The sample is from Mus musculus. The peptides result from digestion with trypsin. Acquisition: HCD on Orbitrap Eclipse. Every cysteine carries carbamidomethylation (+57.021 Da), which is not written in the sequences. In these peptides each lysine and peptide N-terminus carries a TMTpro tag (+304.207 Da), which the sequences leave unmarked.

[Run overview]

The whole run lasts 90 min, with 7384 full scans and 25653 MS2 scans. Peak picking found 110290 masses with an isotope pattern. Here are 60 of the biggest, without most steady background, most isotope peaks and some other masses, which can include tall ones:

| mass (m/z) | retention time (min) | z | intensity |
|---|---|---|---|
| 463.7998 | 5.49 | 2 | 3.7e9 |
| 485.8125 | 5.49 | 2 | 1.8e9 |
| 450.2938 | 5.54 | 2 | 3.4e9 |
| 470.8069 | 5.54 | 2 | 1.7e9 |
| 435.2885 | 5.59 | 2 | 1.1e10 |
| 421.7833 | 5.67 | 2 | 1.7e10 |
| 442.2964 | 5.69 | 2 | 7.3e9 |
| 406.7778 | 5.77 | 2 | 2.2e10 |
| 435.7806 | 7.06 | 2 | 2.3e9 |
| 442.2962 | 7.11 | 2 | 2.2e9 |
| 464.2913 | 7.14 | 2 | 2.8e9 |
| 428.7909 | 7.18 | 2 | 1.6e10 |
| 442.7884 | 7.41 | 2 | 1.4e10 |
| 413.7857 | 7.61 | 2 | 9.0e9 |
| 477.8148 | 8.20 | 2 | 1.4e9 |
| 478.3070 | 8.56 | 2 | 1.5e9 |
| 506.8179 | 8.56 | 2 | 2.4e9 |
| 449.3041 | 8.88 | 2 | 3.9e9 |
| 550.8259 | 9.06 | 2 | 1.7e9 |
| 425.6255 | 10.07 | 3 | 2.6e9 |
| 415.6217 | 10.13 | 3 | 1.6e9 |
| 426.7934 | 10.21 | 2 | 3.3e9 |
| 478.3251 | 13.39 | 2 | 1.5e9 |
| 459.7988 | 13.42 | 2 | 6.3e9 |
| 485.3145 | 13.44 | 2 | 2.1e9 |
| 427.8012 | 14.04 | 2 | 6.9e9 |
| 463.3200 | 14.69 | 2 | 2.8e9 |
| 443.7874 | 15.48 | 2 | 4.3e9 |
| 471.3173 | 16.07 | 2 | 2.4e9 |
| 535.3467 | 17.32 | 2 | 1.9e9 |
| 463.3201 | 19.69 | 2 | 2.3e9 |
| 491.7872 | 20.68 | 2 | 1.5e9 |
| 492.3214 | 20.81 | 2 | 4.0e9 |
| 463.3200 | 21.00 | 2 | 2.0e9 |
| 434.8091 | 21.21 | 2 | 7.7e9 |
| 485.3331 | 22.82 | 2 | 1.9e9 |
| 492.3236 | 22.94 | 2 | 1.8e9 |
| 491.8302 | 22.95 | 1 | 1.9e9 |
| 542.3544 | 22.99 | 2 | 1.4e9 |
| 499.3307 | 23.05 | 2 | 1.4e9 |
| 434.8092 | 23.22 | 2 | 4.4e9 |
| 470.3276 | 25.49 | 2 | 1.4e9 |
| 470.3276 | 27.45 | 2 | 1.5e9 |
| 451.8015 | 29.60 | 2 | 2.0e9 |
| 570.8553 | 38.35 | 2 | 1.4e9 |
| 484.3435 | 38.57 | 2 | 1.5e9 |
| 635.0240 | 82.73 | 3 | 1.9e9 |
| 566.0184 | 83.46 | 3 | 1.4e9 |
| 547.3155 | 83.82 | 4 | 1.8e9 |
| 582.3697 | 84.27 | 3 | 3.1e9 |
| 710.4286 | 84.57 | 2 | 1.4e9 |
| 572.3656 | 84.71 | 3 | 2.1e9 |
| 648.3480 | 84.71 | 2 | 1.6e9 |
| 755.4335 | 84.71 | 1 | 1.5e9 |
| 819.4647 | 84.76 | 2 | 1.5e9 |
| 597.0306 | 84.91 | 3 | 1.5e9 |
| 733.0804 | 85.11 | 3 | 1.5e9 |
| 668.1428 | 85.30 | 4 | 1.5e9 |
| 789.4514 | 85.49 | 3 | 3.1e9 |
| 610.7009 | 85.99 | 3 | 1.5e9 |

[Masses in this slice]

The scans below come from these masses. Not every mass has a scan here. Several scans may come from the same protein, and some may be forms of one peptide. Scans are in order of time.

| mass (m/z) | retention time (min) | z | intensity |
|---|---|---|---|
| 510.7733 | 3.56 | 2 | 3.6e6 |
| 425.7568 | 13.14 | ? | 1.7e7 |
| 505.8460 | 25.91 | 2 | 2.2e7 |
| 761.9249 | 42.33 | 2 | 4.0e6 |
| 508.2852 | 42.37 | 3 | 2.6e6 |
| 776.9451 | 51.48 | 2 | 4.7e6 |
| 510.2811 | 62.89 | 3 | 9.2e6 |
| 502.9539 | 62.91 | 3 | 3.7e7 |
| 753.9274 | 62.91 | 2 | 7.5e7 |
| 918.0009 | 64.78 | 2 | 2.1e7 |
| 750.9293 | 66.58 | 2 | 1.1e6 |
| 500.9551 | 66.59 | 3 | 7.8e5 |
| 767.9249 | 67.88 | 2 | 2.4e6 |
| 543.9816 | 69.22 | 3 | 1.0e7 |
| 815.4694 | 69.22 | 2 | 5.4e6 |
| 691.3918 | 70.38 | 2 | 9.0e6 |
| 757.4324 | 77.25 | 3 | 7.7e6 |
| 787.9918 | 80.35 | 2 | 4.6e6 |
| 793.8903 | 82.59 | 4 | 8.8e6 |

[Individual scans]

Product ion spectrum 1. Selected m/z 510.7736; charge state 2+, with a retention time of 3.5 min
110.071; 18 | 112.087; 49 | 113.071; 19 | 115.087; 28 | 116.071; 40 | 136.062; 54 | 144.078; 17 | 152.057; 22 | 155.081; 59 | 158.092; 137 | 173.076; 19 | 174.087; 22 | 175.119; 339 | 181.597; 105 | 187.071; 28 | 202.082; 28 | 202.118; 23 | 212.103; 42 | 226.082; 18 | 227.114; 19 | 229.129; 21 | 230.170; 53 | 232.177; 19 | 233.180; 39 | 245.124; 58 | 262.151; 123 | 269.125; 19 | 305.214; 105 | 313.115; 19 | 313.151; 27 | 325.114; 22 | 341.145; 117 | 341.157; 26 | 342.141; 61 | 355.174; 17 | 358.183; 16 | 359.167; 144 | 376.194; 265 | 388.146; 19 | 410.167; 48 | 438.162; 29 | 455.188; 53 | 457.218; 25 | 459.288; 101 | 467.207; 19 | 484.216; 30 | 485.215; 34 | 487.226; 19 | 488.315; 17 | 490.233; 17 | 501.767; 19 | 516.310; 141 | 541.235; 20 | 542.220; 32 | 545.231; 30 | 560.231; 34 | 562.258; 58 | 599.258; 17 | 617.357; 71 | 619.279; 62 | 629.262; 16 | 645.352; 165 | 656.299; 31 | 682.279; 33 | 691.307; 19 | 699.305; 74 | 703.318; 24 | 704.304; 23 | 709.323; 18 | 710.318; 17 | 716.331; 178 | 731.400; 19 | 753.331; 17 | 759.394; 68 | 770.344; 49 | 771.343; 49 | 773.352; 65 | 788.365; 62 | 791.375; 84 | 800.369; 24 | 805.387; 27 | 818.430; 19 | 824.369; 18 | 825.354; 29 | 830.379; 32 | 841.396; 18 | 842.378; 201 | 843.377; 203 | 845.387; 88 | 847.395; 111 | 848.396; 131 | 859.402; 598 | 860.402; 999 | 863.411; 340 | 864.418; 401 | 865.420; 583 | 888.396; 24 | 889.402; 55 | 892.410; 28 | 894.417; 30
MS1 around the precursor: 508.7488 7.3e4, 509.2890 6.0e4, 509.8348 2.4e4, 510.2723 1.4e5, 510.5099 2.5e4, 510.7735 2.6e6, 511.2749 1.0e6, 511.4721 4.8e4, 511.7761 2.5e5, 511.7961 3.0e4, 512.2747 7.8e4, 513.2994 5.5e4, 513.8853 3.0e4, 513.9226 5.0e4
First choice: PGGENSR [0.99]
Fragment matches:
y1: 175.119
y3: 376.194
b4: 645.352
y3-NH3: 359.167
b3: 516.310
y1-NH3: 158.092
y2: 262.151
cleaved tag: 305.214
b2: 459.288
a4: 617.357
b5: 759.394
y6: 619.279
y2-NH3: 245.124
y5: 562.258
R-NH3 immonium: 112.087
y5-NH3: 545.231
prec-H2O++: 501.767
int(GENS): 388.146
y4-H2O: 487.226
a5: 731.400
a3: 488.315
y3-H2O: 358.183

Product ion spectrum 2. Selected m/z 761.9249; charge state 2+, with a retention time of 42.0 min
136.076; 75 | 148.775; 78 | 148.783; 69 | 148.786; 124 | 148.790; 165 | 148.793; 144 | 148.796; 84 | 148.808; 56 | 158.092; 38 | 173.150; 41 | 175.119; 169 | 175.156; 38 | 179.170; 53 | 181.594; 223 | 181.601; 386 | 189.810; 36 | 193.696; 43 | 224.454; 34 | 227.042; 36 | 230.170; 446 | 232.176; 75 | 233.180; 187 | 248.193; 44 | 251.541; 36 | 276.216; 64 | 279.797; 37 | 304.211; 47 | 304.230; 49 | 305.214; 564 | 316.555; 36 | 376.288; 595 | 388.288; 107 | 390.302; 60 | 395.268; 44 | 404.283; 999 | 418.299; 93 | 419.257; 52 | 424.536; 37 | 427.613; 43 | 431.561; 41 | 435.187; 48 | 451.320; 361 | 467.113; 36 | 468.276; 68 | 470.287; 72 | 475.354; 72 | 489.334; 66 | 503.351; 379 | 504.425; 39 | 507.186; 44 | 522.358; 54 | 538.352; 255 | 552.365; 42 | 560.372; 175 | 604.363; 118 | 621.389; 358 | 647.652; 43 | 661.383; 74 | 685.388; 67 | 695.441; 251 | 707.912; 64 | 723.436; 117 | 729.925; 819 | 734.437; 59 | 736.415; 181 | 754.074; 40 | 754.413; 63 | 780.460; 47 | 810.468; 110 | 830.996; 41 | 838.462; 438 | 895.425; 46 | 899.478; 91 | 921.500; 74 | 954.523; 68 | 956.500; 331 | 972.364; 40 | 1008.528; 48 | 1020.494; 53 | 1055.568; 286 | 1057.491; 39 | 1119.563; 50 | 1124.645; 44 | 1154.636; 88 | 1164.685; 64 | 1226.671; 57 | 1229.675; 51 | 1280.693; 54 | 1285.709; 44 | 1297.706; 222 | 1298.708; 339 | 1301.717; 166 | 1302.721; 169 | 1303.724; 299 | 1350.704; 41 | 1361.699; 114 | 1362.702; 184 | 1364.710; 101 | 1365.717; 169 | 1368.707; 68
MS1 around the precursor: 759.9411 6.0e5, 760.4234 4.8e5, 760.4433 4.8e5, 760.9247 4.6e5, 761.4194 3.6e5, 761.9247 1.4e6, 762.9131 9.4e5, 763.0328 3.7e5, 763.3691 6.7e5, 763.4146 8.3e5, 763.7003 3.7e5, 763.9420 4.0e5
First choice: VVGYDM[Oxidation]SK [0.99]
Fragment matches:
b1: 404.283
prec-CH4SO++: 729.925
a1: 376.288
cleaved tag: 305.214
b5: 838.462
b2: 503.351
y1: 451.320
y3-CH4SO: 621.389
y6-CH4SO: 956.500
y7-CH4SO: 1055.568
y2: 538.352
a4: 695.441
y4-CH4SO: 736.415
b3: 560.372
b4: 723.436
a5: 810.468
y5-CH4SO: 899.478
Y immonium: 136.076
b6-CH4SO: 921.500
a2: 475.354
y3: 685.388
y6: 1020.494
y7: 1119.563
b7-CH4SO: 1008.528
int(VGYD): 435.187

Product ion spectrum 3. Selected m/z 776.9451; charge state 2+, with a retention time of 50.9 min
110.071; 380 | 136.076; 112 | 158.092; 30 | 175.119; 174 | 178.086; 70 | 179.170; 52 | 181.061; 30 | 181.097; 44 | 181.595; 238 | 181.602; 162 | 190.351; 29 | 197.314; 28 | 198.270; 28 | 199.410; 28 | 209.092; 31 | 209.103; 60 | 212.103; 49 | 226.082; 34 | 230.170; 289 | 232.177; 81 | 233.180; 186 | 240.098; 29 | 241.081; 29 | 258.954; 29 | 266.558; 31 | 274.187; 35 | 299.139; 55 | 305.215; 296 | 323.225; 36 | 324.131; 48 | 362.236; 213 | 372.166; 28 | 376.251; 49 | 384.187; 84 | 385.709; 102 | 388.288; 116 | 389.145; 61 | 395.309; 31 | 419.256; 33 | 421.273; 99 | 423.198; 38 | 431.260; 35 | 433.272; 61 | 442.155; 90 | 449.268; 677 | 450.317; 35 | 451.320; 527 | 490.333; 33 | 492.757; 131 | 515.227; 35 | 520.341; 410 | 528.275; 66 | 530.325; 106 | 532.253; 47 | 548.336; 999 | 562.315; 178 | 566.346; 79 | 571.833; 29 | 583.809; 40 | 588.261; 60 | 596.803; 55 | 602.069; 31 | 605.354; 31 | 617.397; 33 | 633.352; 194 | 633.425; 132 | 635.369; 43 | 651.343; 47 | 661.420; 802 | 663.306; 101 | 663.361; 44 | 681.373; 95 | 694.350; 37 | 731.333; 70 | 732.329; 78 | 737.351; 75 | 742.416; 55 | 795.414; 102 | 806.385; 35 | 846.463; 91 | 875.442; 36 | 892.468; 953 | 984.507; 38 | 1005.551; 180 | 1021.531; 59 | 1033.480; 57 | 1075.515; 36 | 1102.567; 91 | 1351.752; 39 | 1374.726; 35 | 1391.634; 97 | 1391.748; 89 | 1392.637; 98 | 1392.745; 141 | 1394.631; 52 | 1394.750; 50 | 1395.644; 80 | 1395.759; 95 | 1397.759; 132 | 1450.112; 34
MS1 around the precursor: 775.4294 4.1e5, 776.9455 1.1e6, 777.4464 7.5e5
First choice: GSVLPNS[Formyl]DK [0.90]
Fragment matches:
b3: 548.336
y5: 892.468
b4: 661.420
b2: 449.268
y1: 451.320
a3: 520.341
cleaved tag: 305.215
b1: 362.236
y6: 1005.551
a4: 633.425
b3-H2O: 530.325
y4: 795.414
a2: 421.273
y3: 681.373
b8: 1102.567
int(PNS[Formyl]D): 442.155
y2: 566.346
int(PN): 212.103
y3-H2O: 663.361
y5-NH3: 875.442
b2-H2O: 431.260

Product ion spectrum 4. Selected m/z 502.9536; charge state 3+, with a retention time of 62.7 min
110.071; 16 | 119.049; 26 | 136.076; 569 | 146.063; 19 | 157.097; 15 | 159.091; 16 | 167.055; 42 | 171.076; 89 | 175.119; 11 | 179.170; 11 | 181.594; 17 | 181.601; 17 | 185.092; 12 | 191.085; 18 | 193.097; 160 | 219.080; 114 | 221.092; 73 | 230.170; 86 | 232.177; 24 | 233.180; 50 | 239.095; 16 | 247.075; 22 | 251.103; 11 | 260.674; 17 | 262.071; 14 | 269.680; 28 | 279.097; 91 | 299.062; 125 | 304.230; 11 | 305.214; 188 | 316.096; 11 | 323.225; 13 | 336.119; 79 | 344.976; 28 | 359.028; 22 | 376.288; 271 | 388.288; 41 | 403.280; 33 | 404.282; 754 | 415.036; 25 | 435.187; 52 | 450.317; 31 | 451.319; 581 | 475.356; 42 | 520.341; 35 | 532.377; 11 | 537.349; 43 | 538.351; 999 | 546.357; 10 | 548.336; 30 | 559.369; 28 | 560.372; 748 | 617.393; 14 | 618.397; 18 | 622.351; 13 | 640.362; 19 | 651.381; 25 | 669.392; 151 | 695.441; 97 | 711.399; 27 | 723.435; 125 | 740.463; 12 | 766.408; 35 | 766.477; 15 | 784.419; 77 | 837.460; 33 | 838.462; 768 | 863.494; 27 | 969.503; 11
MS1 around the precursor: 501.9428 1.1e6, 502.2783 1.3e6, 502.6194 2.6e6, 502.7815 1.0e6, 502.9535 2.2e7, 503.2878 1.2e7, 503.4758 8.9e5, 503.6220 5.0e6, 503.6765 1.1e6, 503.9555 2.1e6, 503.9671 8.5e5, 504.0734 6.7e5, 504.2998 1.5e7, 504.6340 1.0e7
Against scan 2, this peptide measures about 16.00 Da lighter. Shared peaks include that scan's b1, b3, b4, b5, y1 and y2. Shifted by that mass: scan 2's y3 to 669.392.
First choice: VVGYDMSK [0.99]
Fragment matches:
y2: 538.351
b5: 838.462
b1: 404.282
b3: 560.372
y1: 451.319
Y immonium: 136.076
a1: 376.288
cleaved tag: 305.214
int(GY-CO): 193.097
y3: 669.392
b4: 723.435
int(MS): 219.080
a4: 695.441
int(YD): 279.097
int(GYD): 336.119
y4: 784.419
int(GY): 221.092
int(VGYD): 435.187
a2: 475.356
y2-H2O: 520.341
y4-H2O: 766.408
y2++: 269.680
y3-H2O: 651.381
int(DM): 247.075
int(MS-CO): 191.085
y2-H2O++: 260.674
int(VG): 157.097
b6: 969.503
a3: 532.377
int(YD-CO): 251.103

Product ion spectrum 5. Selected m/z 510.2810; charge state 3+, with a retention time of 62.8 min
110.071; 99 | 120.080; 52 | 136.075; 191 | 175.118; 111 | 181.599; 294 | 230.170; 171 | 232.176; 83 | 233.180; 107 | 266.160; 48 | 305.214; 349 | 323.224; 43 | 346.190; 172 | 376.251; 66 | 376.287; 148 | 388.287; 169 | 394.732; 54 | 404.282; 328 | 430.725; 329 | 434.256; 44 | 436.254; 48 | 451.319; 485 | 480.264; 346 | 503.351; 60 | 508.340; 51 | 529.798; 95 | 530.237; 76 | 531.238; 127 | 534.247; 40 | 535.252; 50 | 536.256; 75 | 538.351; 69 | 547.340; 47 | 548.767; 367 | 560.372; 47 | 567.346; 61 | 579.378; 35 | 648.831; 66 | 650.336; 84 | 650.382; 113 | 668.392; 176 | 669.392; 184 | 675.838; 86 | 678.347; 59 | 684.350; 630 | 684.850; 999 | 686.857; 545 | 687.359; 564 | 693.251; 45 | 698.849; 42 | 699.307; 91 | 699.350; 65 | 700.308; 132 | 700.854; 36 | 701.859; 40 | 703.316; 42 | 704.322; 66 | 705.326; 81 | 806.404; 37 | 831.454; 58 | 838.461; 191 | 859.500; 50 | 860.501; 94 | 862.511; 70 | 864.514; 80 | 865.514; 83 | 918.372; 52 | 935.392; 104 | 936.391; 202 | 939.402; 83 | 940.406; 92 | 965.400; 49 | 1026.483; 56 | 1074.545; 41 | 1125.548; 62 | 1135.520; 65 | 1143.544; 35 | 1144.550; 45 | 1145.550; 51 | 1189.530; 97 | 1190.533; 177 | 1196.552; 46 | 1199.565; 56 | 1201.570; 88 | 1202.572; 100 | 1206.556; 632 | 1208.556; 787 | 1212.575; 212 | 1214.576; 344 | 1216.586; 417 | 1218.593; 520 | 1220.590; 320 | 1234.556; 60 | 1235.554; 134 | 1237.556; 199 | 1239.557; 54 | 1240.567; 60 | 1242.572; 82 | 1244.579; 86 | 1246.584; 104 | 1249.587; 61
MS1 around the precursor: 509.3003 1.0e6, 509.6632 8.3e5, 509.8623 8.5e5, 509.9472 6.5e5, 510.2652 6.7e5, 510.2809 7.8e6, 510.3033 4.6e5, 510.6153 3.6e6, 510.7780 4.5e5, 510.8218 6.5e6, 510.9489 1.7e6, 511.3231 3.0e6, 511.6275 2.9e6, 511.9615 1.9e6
First choice: VVGYDMSK + a sodium ion in place of a proton (+21.982 Da) (site open) [0.40]
Fragment matches:
y1: 451.319
cleaved tag: 305.214
b1: 404.282
Y immonium: 136.075
y3: 669.392
a1: 376.287
y2: 538.351
y7: 1125.548
b2: 503.351
y6: 1026.483
b3: 560.372
y4: 806.404

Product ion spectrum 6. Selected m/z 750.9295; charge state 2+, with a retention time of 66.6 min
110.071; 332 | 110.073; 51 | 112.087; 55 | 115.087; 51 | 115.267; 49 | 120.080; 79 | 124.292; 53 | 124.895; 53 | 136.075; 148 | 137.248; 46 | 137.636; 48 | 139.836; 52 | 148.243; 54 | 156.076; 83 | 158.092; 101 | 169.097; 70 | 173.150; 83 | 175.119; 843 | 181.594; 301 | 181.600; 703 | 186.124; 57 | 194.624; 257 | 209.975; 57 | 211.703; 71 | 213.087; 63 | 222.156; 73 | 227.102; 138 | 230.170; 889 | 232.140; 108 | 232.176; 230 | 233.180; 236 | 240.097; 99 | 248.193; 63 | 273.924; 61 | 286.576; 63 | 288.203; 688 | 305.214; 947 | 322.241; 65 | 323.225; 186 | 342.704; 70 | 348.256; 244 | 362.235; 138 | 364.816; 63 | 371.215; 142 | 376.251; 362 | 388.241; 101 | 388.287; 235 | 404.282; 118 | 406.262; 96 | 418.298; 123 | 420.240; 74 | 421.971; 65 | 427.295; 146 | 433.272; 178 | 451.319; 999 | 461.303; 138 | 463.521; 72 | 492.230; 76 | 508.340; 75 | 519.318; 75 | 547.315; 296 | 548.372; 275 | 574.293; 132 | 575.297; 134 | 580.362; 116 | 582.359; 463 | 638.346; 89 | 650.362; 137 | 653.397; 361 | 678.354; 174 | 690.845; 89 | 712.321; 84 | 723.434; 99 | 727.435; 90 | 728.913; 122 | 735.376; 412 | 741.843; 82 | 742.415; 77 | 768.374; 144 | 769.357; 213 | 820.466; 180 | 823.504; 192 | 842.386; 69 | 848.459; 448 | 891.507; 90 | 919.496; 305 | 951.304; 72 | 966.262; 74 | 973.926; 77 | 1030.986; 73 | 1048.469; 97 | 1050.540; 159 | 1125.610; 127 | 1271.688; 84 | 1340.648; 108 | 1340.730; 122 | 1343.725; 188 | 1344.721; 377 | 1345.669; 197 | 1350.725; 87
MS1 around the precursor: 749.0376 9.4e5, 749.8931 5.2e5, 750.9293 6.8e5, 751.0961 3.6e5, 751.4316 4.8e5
First choice: AGNMGLAMK [0.99]
Fragment matches:
y1: 451.319
cleaved tag: 305.214
y2: 582.359
b6: 848.459
b5: 735.376
b1: 376.251
y3: 653.397
b7: 919.496
b3: 547.315
a1: 348.256
y5: 823.504
a6: 820.466
b2: 433.272
b4: 678.354
b8: 1050.540
a4: 650.362
y8: 1125.610
a7: 891.507
prec-NH3++: 742.415
a3: 519.318

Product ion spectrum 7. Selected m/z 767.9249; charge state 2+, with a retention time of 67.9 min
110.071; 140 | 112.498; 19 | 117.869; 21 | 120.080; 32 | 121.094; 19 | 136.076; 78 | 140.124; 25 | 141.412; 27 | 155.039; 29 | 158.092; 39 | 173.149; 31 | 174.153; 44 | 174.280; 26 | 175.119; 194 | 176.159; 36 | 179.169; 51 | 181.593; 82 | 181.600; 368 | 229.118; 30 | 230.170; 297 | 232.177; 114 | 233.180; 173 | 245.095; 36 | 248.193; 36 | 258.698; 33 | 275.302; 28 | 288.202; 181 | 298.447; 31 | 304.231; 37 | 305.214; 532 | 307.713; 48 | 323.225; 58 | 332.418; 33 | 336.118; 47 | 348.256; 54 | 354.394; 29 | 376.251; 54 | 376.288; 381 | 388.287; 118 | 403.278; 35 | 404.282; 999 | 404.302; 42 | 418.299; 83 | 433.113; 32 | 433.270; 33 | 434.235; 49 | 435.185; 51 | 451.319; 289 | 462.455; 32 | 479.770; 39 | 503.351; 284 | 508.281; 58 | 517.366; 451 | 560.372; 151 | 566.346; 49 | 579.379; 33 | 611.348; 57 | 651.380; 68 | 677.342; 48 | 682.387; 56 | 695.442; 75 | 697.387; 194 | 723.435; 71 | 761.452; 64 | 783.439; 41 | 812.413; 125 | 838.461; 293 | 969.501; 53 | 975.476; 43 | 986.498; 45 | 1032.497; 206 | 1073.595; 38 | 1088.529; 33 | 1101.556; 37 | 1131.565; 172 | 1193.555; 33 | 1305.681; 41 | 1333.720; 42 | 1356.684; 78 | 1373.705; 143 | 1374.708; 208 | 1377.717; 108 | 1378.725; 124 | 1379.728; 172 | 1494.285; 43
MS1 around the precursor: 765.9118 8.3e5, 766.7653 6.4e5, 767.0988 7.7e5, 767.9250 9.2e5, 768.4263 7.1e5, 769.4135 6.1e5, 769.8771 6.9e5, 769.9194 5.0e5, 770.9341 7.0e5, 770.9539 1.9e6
Against scan 4, this peptide measures about 28.00 Da heavier. The peaks in common include scan 4's b1, b3, b4, b5, b6 and y1. Moved by the same mass: scan 4's y2 to 566.346, y3 to 697.387, y4 to 812.413.
First choice: VVGYDMS[Formyl]K [0.90]
Fragment matches:
b1: 404.282
cleaved tag: 305.214
a1: 376.288
b5: 838.461
y1: 451.319
b2: 503.351
y6: 1032.497
y3: 697.387
y7: 1131.565
b3: 560.372
y4: 812.413
Y immonium: 136.076
a4: 695.442
b4: 723.435
b6: 969.501
int(VGYD): 435.185
y2: 566.346
int(GYD): 336.118
y5: 975.476

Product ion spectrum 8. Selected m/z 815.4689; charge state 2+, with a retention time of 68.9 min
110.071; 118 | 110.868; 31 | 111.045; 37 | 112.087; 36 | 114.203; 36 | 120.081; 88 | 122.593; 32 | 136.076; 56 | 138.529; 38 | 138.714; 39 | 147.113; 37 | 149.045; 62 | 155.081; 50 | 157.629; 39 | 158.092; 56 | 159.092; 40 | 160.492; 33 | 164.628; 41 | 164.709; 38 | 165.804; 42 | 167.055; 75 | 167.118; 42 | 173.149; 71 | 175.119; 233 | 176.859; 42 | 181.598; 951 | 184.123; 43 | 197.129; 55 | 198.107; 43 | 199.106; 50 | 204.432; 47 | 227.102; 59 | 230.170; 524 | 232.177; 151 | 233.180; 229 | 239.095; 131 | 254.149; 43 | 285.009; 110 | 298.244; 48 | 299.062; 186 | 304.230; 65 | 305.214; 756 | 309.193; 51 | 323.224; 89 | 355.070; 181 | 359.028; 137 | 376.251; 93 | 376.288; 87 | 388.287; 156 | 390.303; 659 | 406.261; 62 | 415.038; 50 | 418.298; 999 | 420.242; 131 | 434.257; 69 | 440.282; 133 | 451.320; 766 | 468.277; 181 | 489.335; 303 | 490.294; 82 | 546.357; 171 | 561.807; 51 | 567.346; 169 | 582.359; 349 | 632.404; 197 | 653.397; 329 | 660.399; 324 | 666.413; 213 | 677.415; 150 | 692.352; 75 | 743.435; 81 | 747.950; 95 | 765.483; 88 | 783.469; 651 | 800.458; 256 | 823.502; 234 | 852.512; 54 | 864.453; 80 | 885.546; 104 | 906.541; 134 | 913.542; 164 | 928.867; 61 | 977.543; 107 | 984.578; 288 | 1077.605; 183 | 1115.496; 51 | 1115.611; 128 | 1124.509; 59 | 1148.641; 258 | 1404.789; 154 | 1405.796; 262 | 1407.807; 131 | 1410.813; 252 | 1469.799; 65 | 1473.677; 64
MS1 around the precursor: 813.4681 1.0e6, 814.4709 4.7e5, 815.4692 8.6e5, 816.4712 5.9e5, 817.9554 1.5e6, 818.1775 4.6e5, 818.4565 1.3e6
Against scan 6, the neutral mass is about 129.08 Da heavier. Shared peaks include scan 6's y1, y2, y3 and y5. Moved by the same mass: that scan's b5 to 864.453 (b6 here), b6 to 977.543 (b7 here).
First choice: IAGNM[Oxidation]GLAMK [0.99]
Fragment matches:
b1: 418.298
y1: 451.320
cleaved tag: 305.214
a1: 390.303
prec-CH4SO++: 783.469
y2: 582.359
y3: 653.397
b4: 660.399
b2: 489.335
b8-CH4SO: 984.578
y9-CH4SO: 1148.641
b6-CH4SO: 800.458
y5: 823.502
a4: 632.404
y8-CH4SO: 1077.605
b3: 546.357
b7-CH4SO: 913.542
y6-CH4SO: 906.541
b7: 977.543
b5-CH4SO: 743.435
b6: 864.453
Likely interfering peptide: YVVVSTPEK (2+), giving b2 567.346, b3 666.413, y3 677.415, b4 765.483, b5 852.512

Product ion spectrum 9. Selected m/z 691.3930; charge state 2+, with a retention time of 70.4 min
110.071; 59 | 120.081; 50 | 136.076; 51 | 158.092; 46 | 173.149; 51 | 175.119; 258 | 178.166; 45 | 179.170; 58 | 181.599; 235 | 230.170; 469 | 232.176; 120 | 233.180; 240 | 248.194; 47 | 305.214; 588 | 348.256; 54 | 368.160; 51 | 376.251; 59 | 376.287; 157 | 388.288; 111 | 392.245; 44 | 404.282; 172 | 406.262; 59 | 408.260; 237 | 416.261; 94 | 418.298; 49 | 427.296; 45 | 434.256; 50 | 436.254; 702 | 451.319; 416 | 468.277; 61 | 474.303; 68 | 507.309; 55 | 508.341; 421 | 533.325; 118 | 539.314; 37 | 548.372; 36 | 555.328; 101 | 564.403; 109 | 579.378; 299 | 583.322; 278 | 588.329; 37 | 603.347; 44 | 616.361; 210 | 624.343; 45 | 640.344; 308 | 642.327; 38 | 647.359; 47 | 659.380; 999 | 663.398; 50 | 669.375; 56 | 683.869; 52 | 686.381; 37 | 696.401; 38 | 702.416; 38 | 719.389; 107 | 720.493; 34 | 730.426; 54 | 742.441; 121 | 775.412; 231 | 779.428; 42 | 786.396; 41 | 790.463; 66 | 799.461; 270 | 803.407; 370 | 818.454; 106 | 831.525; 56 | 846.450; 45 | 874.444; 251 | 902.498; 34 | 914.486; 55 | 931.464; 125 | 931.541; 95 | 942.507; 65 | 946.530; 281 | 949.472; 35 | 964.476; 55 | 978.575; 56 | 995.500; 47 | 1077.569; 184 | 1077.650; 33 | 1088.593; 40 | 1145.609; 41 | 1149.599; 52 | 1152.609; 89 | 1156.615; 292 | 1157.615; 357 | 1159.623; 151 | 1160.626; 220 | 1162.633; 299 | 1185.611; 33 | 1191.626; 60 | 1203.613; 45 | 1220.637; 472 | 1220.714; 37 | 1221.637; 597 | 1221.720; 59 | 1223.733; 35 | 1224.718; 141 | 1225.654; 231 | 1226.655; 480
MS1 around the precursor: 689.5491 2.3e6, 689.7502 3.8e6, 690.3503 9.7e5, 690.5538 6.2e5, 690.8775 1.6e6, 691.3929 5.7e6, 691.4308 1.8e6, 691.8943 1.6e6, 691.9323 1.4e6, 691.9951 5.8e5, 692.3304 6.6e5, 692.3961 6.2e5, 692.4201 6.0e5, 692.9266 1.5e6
First choice: MFGYAGK [0.99]
Fragment matches:
b1: 436.254
cleaved tag: 305.214
y2: 508.341
y1: 451.319
b4: 803.407
b3: 640.344
y3: 579.378
y6: 946.530
b2: 583.322
y5: 799.461
b5: 874.444
a1: 408.260
a4: 775.412
b6: 931.464
y4: 742.441
a2: 555.328
Y immonium: 136.076
int(FGY): 368.160
F immonium: 120.081
a5: 846.450

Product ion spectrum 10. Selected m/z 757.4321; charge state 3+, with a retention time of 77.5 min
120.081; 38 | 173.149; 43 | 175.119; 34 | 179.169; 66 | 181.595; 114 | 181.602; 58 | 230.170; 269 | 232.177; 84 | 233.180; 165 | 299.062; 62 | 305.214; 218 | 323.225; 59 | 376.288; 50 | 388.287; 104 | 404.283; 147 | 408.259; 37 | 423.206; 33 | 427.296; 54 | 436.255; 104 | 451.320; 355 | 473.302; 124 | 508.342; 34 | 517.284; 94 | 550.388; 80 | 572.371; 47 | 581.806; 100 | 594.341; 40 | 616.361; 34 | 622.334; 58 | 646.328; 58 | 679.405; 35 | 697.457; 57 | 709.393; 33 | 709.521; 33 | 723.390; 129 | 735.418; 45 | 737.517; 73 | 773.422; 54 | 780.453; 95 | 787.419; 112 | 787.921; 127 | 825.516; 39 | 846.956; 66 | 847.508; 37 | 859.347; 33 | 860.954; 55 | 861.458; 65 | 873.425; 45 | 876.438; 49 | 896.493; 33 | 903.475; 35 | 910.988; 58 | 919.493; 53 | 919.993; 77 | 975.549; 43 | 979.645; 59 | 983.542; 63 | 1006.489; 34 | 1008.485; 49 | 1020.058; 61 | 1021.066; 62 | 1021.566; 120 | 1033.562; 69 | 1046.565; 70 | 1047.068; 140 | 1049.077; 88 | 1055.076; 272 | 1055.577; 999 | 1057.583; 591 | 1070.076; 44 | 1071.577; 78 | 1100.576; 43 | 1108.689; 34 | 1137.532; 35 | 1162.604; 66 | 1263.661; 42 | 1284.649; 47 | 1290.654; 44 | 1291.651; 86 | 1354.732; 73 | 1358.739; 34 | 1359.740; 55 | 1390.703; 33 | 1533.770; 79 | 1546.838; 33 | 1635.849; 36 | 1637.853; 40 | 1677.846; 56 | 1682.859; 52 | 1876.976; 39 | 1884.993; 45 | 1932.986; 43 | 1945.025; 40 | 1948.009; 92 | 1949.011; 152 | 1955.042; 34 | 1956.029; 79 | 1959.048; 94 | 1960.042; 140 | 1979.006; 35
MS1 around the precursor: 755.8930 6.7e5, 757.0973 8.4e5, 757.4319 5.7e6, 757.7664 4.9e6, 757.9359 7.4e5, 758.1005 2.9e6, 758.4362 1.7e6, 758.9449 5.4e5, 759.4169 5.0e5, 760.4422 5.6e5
First choice: KLEEEGEQFVK plus a sodium ion in place of a proton (+21.982 Da), site not determined [0.90]
Fragment matches:
y1: 451.320
cleaved tag: 305.214
b7++: 723.390
b8++ 13C: 787.921
b8++: 787.419
y7++: 581.806
y6++: 517.284
y8: 1291.651
y2: 550.388
y10: 1533.770
b1: 737.517
y6: 1033.562
y7: 1162.604
b9++ 13C: 861.458
b3: 979.645
y8++: 646.328
y3: 697.457
b9++: 860.954
y4: 825.516
F immonium: 120.081
b4: 1108.689
a1: 709.521

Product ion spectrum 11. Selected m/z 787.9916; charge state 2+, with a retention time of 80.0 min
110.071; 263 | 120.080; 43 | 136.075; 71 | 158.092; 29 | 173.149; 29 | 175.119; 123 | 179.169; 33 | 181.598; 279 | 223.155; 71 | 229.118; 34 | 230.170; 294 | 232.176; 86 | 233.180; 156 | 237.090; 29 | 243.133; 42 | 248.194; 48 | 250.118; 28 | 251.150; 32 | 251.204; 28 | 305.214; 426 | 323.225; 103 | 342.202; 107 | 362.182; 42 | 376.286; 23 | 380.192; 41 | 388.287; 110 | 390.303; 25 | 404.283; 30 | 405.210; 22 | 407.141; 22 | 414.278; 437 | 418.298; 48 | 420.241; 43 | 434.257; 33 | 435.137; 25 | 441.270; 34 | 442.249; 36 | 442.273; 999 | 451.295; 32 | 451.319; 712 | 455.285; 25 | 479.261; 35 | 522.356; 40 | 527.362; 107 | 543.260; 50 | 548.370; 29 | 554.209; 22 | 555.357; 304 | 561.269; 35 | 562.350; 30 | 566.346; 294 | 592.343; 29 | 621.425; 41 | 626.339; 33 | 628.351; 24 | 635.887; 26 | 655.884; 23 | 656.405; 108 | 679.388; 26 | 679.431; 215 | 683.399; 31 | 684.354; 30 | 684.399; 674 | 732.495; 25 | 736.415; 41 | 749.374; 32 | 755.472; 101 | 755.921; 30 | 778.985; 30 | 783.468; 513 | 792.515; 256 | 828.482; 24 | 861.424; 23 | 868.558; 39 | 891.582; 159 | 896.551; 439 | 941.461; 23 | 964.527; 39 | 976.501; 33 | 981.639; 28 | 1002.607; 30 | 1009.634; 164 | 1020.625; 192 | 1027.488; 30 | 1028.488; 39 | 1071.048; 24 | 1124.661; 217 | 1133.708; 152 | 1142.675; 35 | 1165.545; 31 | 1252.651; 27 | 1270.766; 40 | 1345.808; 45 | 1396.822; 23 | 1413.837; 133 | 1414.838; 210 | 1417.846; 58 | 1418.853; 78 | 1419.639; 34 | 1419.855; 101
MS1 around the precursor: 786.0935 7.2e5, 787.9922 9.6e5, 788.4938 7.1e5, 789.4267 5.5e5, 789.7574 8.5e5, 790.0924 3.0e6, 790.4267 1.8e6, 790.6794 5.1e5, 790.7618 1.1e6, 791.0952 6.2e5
First choice: HIEVLIDK [0.99]
Fragment matches:
b1: 442.273
y1: 451.319
b3: 684.399
b4: 783.468
b5: 896.551
a1: 414.278
cleaved tag: 305.214
b2: 555.357
y2: 566.346
H immonium: 110.071
y4: 792.515
b7: 1124.661
y3: 679.431
y6: 1020.625
b6: 1009.634
y5: 891.582
y7: 1133.708
a3: 656.405
int(IEV): 342.202
a2: 527.362
a4: 755.472
int(IE): 243.133
a5: 868.558
int(VLID): 441.270
int(EV): 229.118
y6-H2O: 1002.607
prec-H2O++: 778.985
a6: 981.639
int(IEVL): 455.285

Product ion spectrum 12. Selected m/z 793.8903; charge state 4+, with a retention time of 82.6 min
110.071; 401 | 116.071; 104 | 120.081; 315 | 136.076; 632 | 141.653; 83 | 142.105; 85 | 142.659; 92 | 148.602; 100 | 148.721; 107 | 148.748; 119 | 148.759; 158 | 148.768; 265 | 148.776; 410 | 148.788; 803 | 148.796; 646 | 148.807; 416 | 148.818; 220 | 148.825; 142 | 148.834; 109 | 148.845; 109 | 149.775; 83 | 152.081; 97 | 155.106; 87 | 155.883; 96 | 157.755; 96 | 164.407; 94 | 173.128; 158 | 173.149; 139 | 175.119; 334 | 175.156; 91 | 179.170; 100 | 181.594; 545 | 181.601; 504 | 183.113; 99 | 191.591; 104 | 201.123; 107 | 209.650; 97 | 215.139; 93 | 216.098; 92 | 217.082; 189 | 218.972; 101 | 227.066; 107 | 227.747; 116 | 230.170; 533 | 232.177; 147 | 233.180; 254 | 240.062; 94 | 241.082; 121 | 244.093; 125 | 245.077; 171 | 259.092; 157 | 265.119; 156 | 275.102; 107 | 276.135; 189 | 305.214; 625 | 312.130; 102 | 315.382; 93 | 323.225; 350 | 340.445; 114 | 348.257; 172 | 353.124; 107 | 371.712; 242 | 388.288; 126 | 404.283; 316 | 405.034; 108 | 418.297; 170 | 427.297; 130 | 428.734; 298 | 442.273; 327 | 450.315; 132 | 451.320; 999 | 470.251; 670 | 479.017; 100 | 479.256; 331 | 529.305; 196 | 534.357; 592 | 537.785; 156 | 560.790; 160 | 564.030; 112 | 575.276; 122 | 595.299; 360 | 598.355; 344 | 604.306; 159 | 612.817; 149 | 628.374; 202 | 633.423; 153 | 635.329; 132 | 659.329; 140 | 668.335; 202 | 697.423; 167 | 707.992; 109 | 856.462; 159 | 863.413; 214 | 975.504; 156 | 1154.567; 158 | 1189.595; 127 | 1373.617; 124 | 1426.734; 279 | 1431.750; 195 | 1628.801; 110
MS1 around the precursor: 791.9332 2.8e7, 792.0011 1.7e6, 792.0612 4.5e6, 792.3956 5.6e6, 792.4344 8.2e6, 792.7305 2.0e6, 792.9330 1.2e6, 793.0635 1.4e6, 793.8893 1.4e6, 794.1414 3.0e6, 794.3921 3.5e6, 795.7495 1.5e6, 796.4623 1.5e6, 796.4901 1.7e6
First choice: HSVNNTYSQFQDEYSLEEVM[Oxidation]K [0.99]
Fragment matches:
y1: 451.320
b6-H2O++: 470.251
Y immonium: 136.076
cleaved tag: 305.214
y2-CH4SO: 534.357
H immonium: 110.071
b8-H2O++: 595.299
y2: 598.355
b6++: 479.256
b1: 442.273
F immonium: 120.081
b5++: 428.734
b4++: 371.712
b12++: 863.413
b3: 628.374
b9++: 668.335
b2: 529.305
y3: 697.423
b7++: 560.790
b5: 856.462
b8++: 604.306
y3-CH4SO: 633.423
b9-H2O++: 659.329
b8-H2O: 1189.595

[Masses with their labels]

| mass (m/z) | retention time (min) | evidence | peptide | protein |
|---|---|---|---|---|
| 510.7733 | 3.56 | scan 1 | PGGENSR | Scp2 |
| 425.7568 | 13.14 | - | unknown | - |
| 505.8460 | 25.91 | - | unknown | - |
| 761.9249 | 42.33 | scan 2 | VVGYDM[Oxidation]SK | Scp2 |
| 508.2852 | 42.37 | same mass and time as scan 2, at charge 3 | VVGYDM[Oxidation]SK | Scp2 |
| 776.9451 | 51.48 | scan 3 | GSVLPNS[Formyl]DK | Scp2 |
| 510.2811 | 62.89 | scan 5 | VVGYDMSK + a sodium ion in place of a proton (+21.982 Da) (site open) (only a guess) | Scp2, if the peptide is right |
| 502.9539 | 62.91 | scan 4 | VVGYDMSK | Scp2 |
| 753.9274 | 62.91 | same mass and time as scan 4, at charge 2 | VVGYDMSK | Scp2 |
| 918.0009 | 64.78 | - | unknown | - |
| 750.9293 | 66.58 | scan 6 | AGNMGLAMK | Scp2 |
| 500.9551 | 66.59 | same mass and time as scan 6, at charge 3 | AGNMGLAMK | Scp2 |
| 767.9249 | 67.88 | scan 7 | VVGYDMS[Formyl]K | Scp2 |
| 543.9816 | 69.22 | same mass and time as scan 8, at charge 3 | IAGNM[Oxidation]GLAMK | Scp2 |
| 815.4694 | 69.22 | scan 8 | IAGNM[Oxidation]GLAMK | Scp2 |
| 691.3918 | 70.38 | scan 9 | MFGYAGK | Scp2 |
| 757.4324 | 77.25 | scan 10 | KLEEEGEQFVK with a sodium ion in place of a proton (+21.982 Da); the site is not settled | Scp2 |
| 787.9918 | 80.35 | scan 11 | HIEVLIDK | Scp2 |
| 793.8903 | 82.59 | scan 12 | HSVNNTYSQFQDEYSLEEVM[Oxidation]K | Scp2 |

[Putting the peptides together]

- Scans 1, 2, 3, 4, 6, 7, 8, 9, 10, 11 and 12: 9 peptides of Sterol carrier protein 2 (Scp2, P32020). These scans cover residues 27-33, 143-150, 162-168, 191-211, 275-282, 443-453, 483-491 and 525-534 of its 547 residues. Scan 5 may belong here too.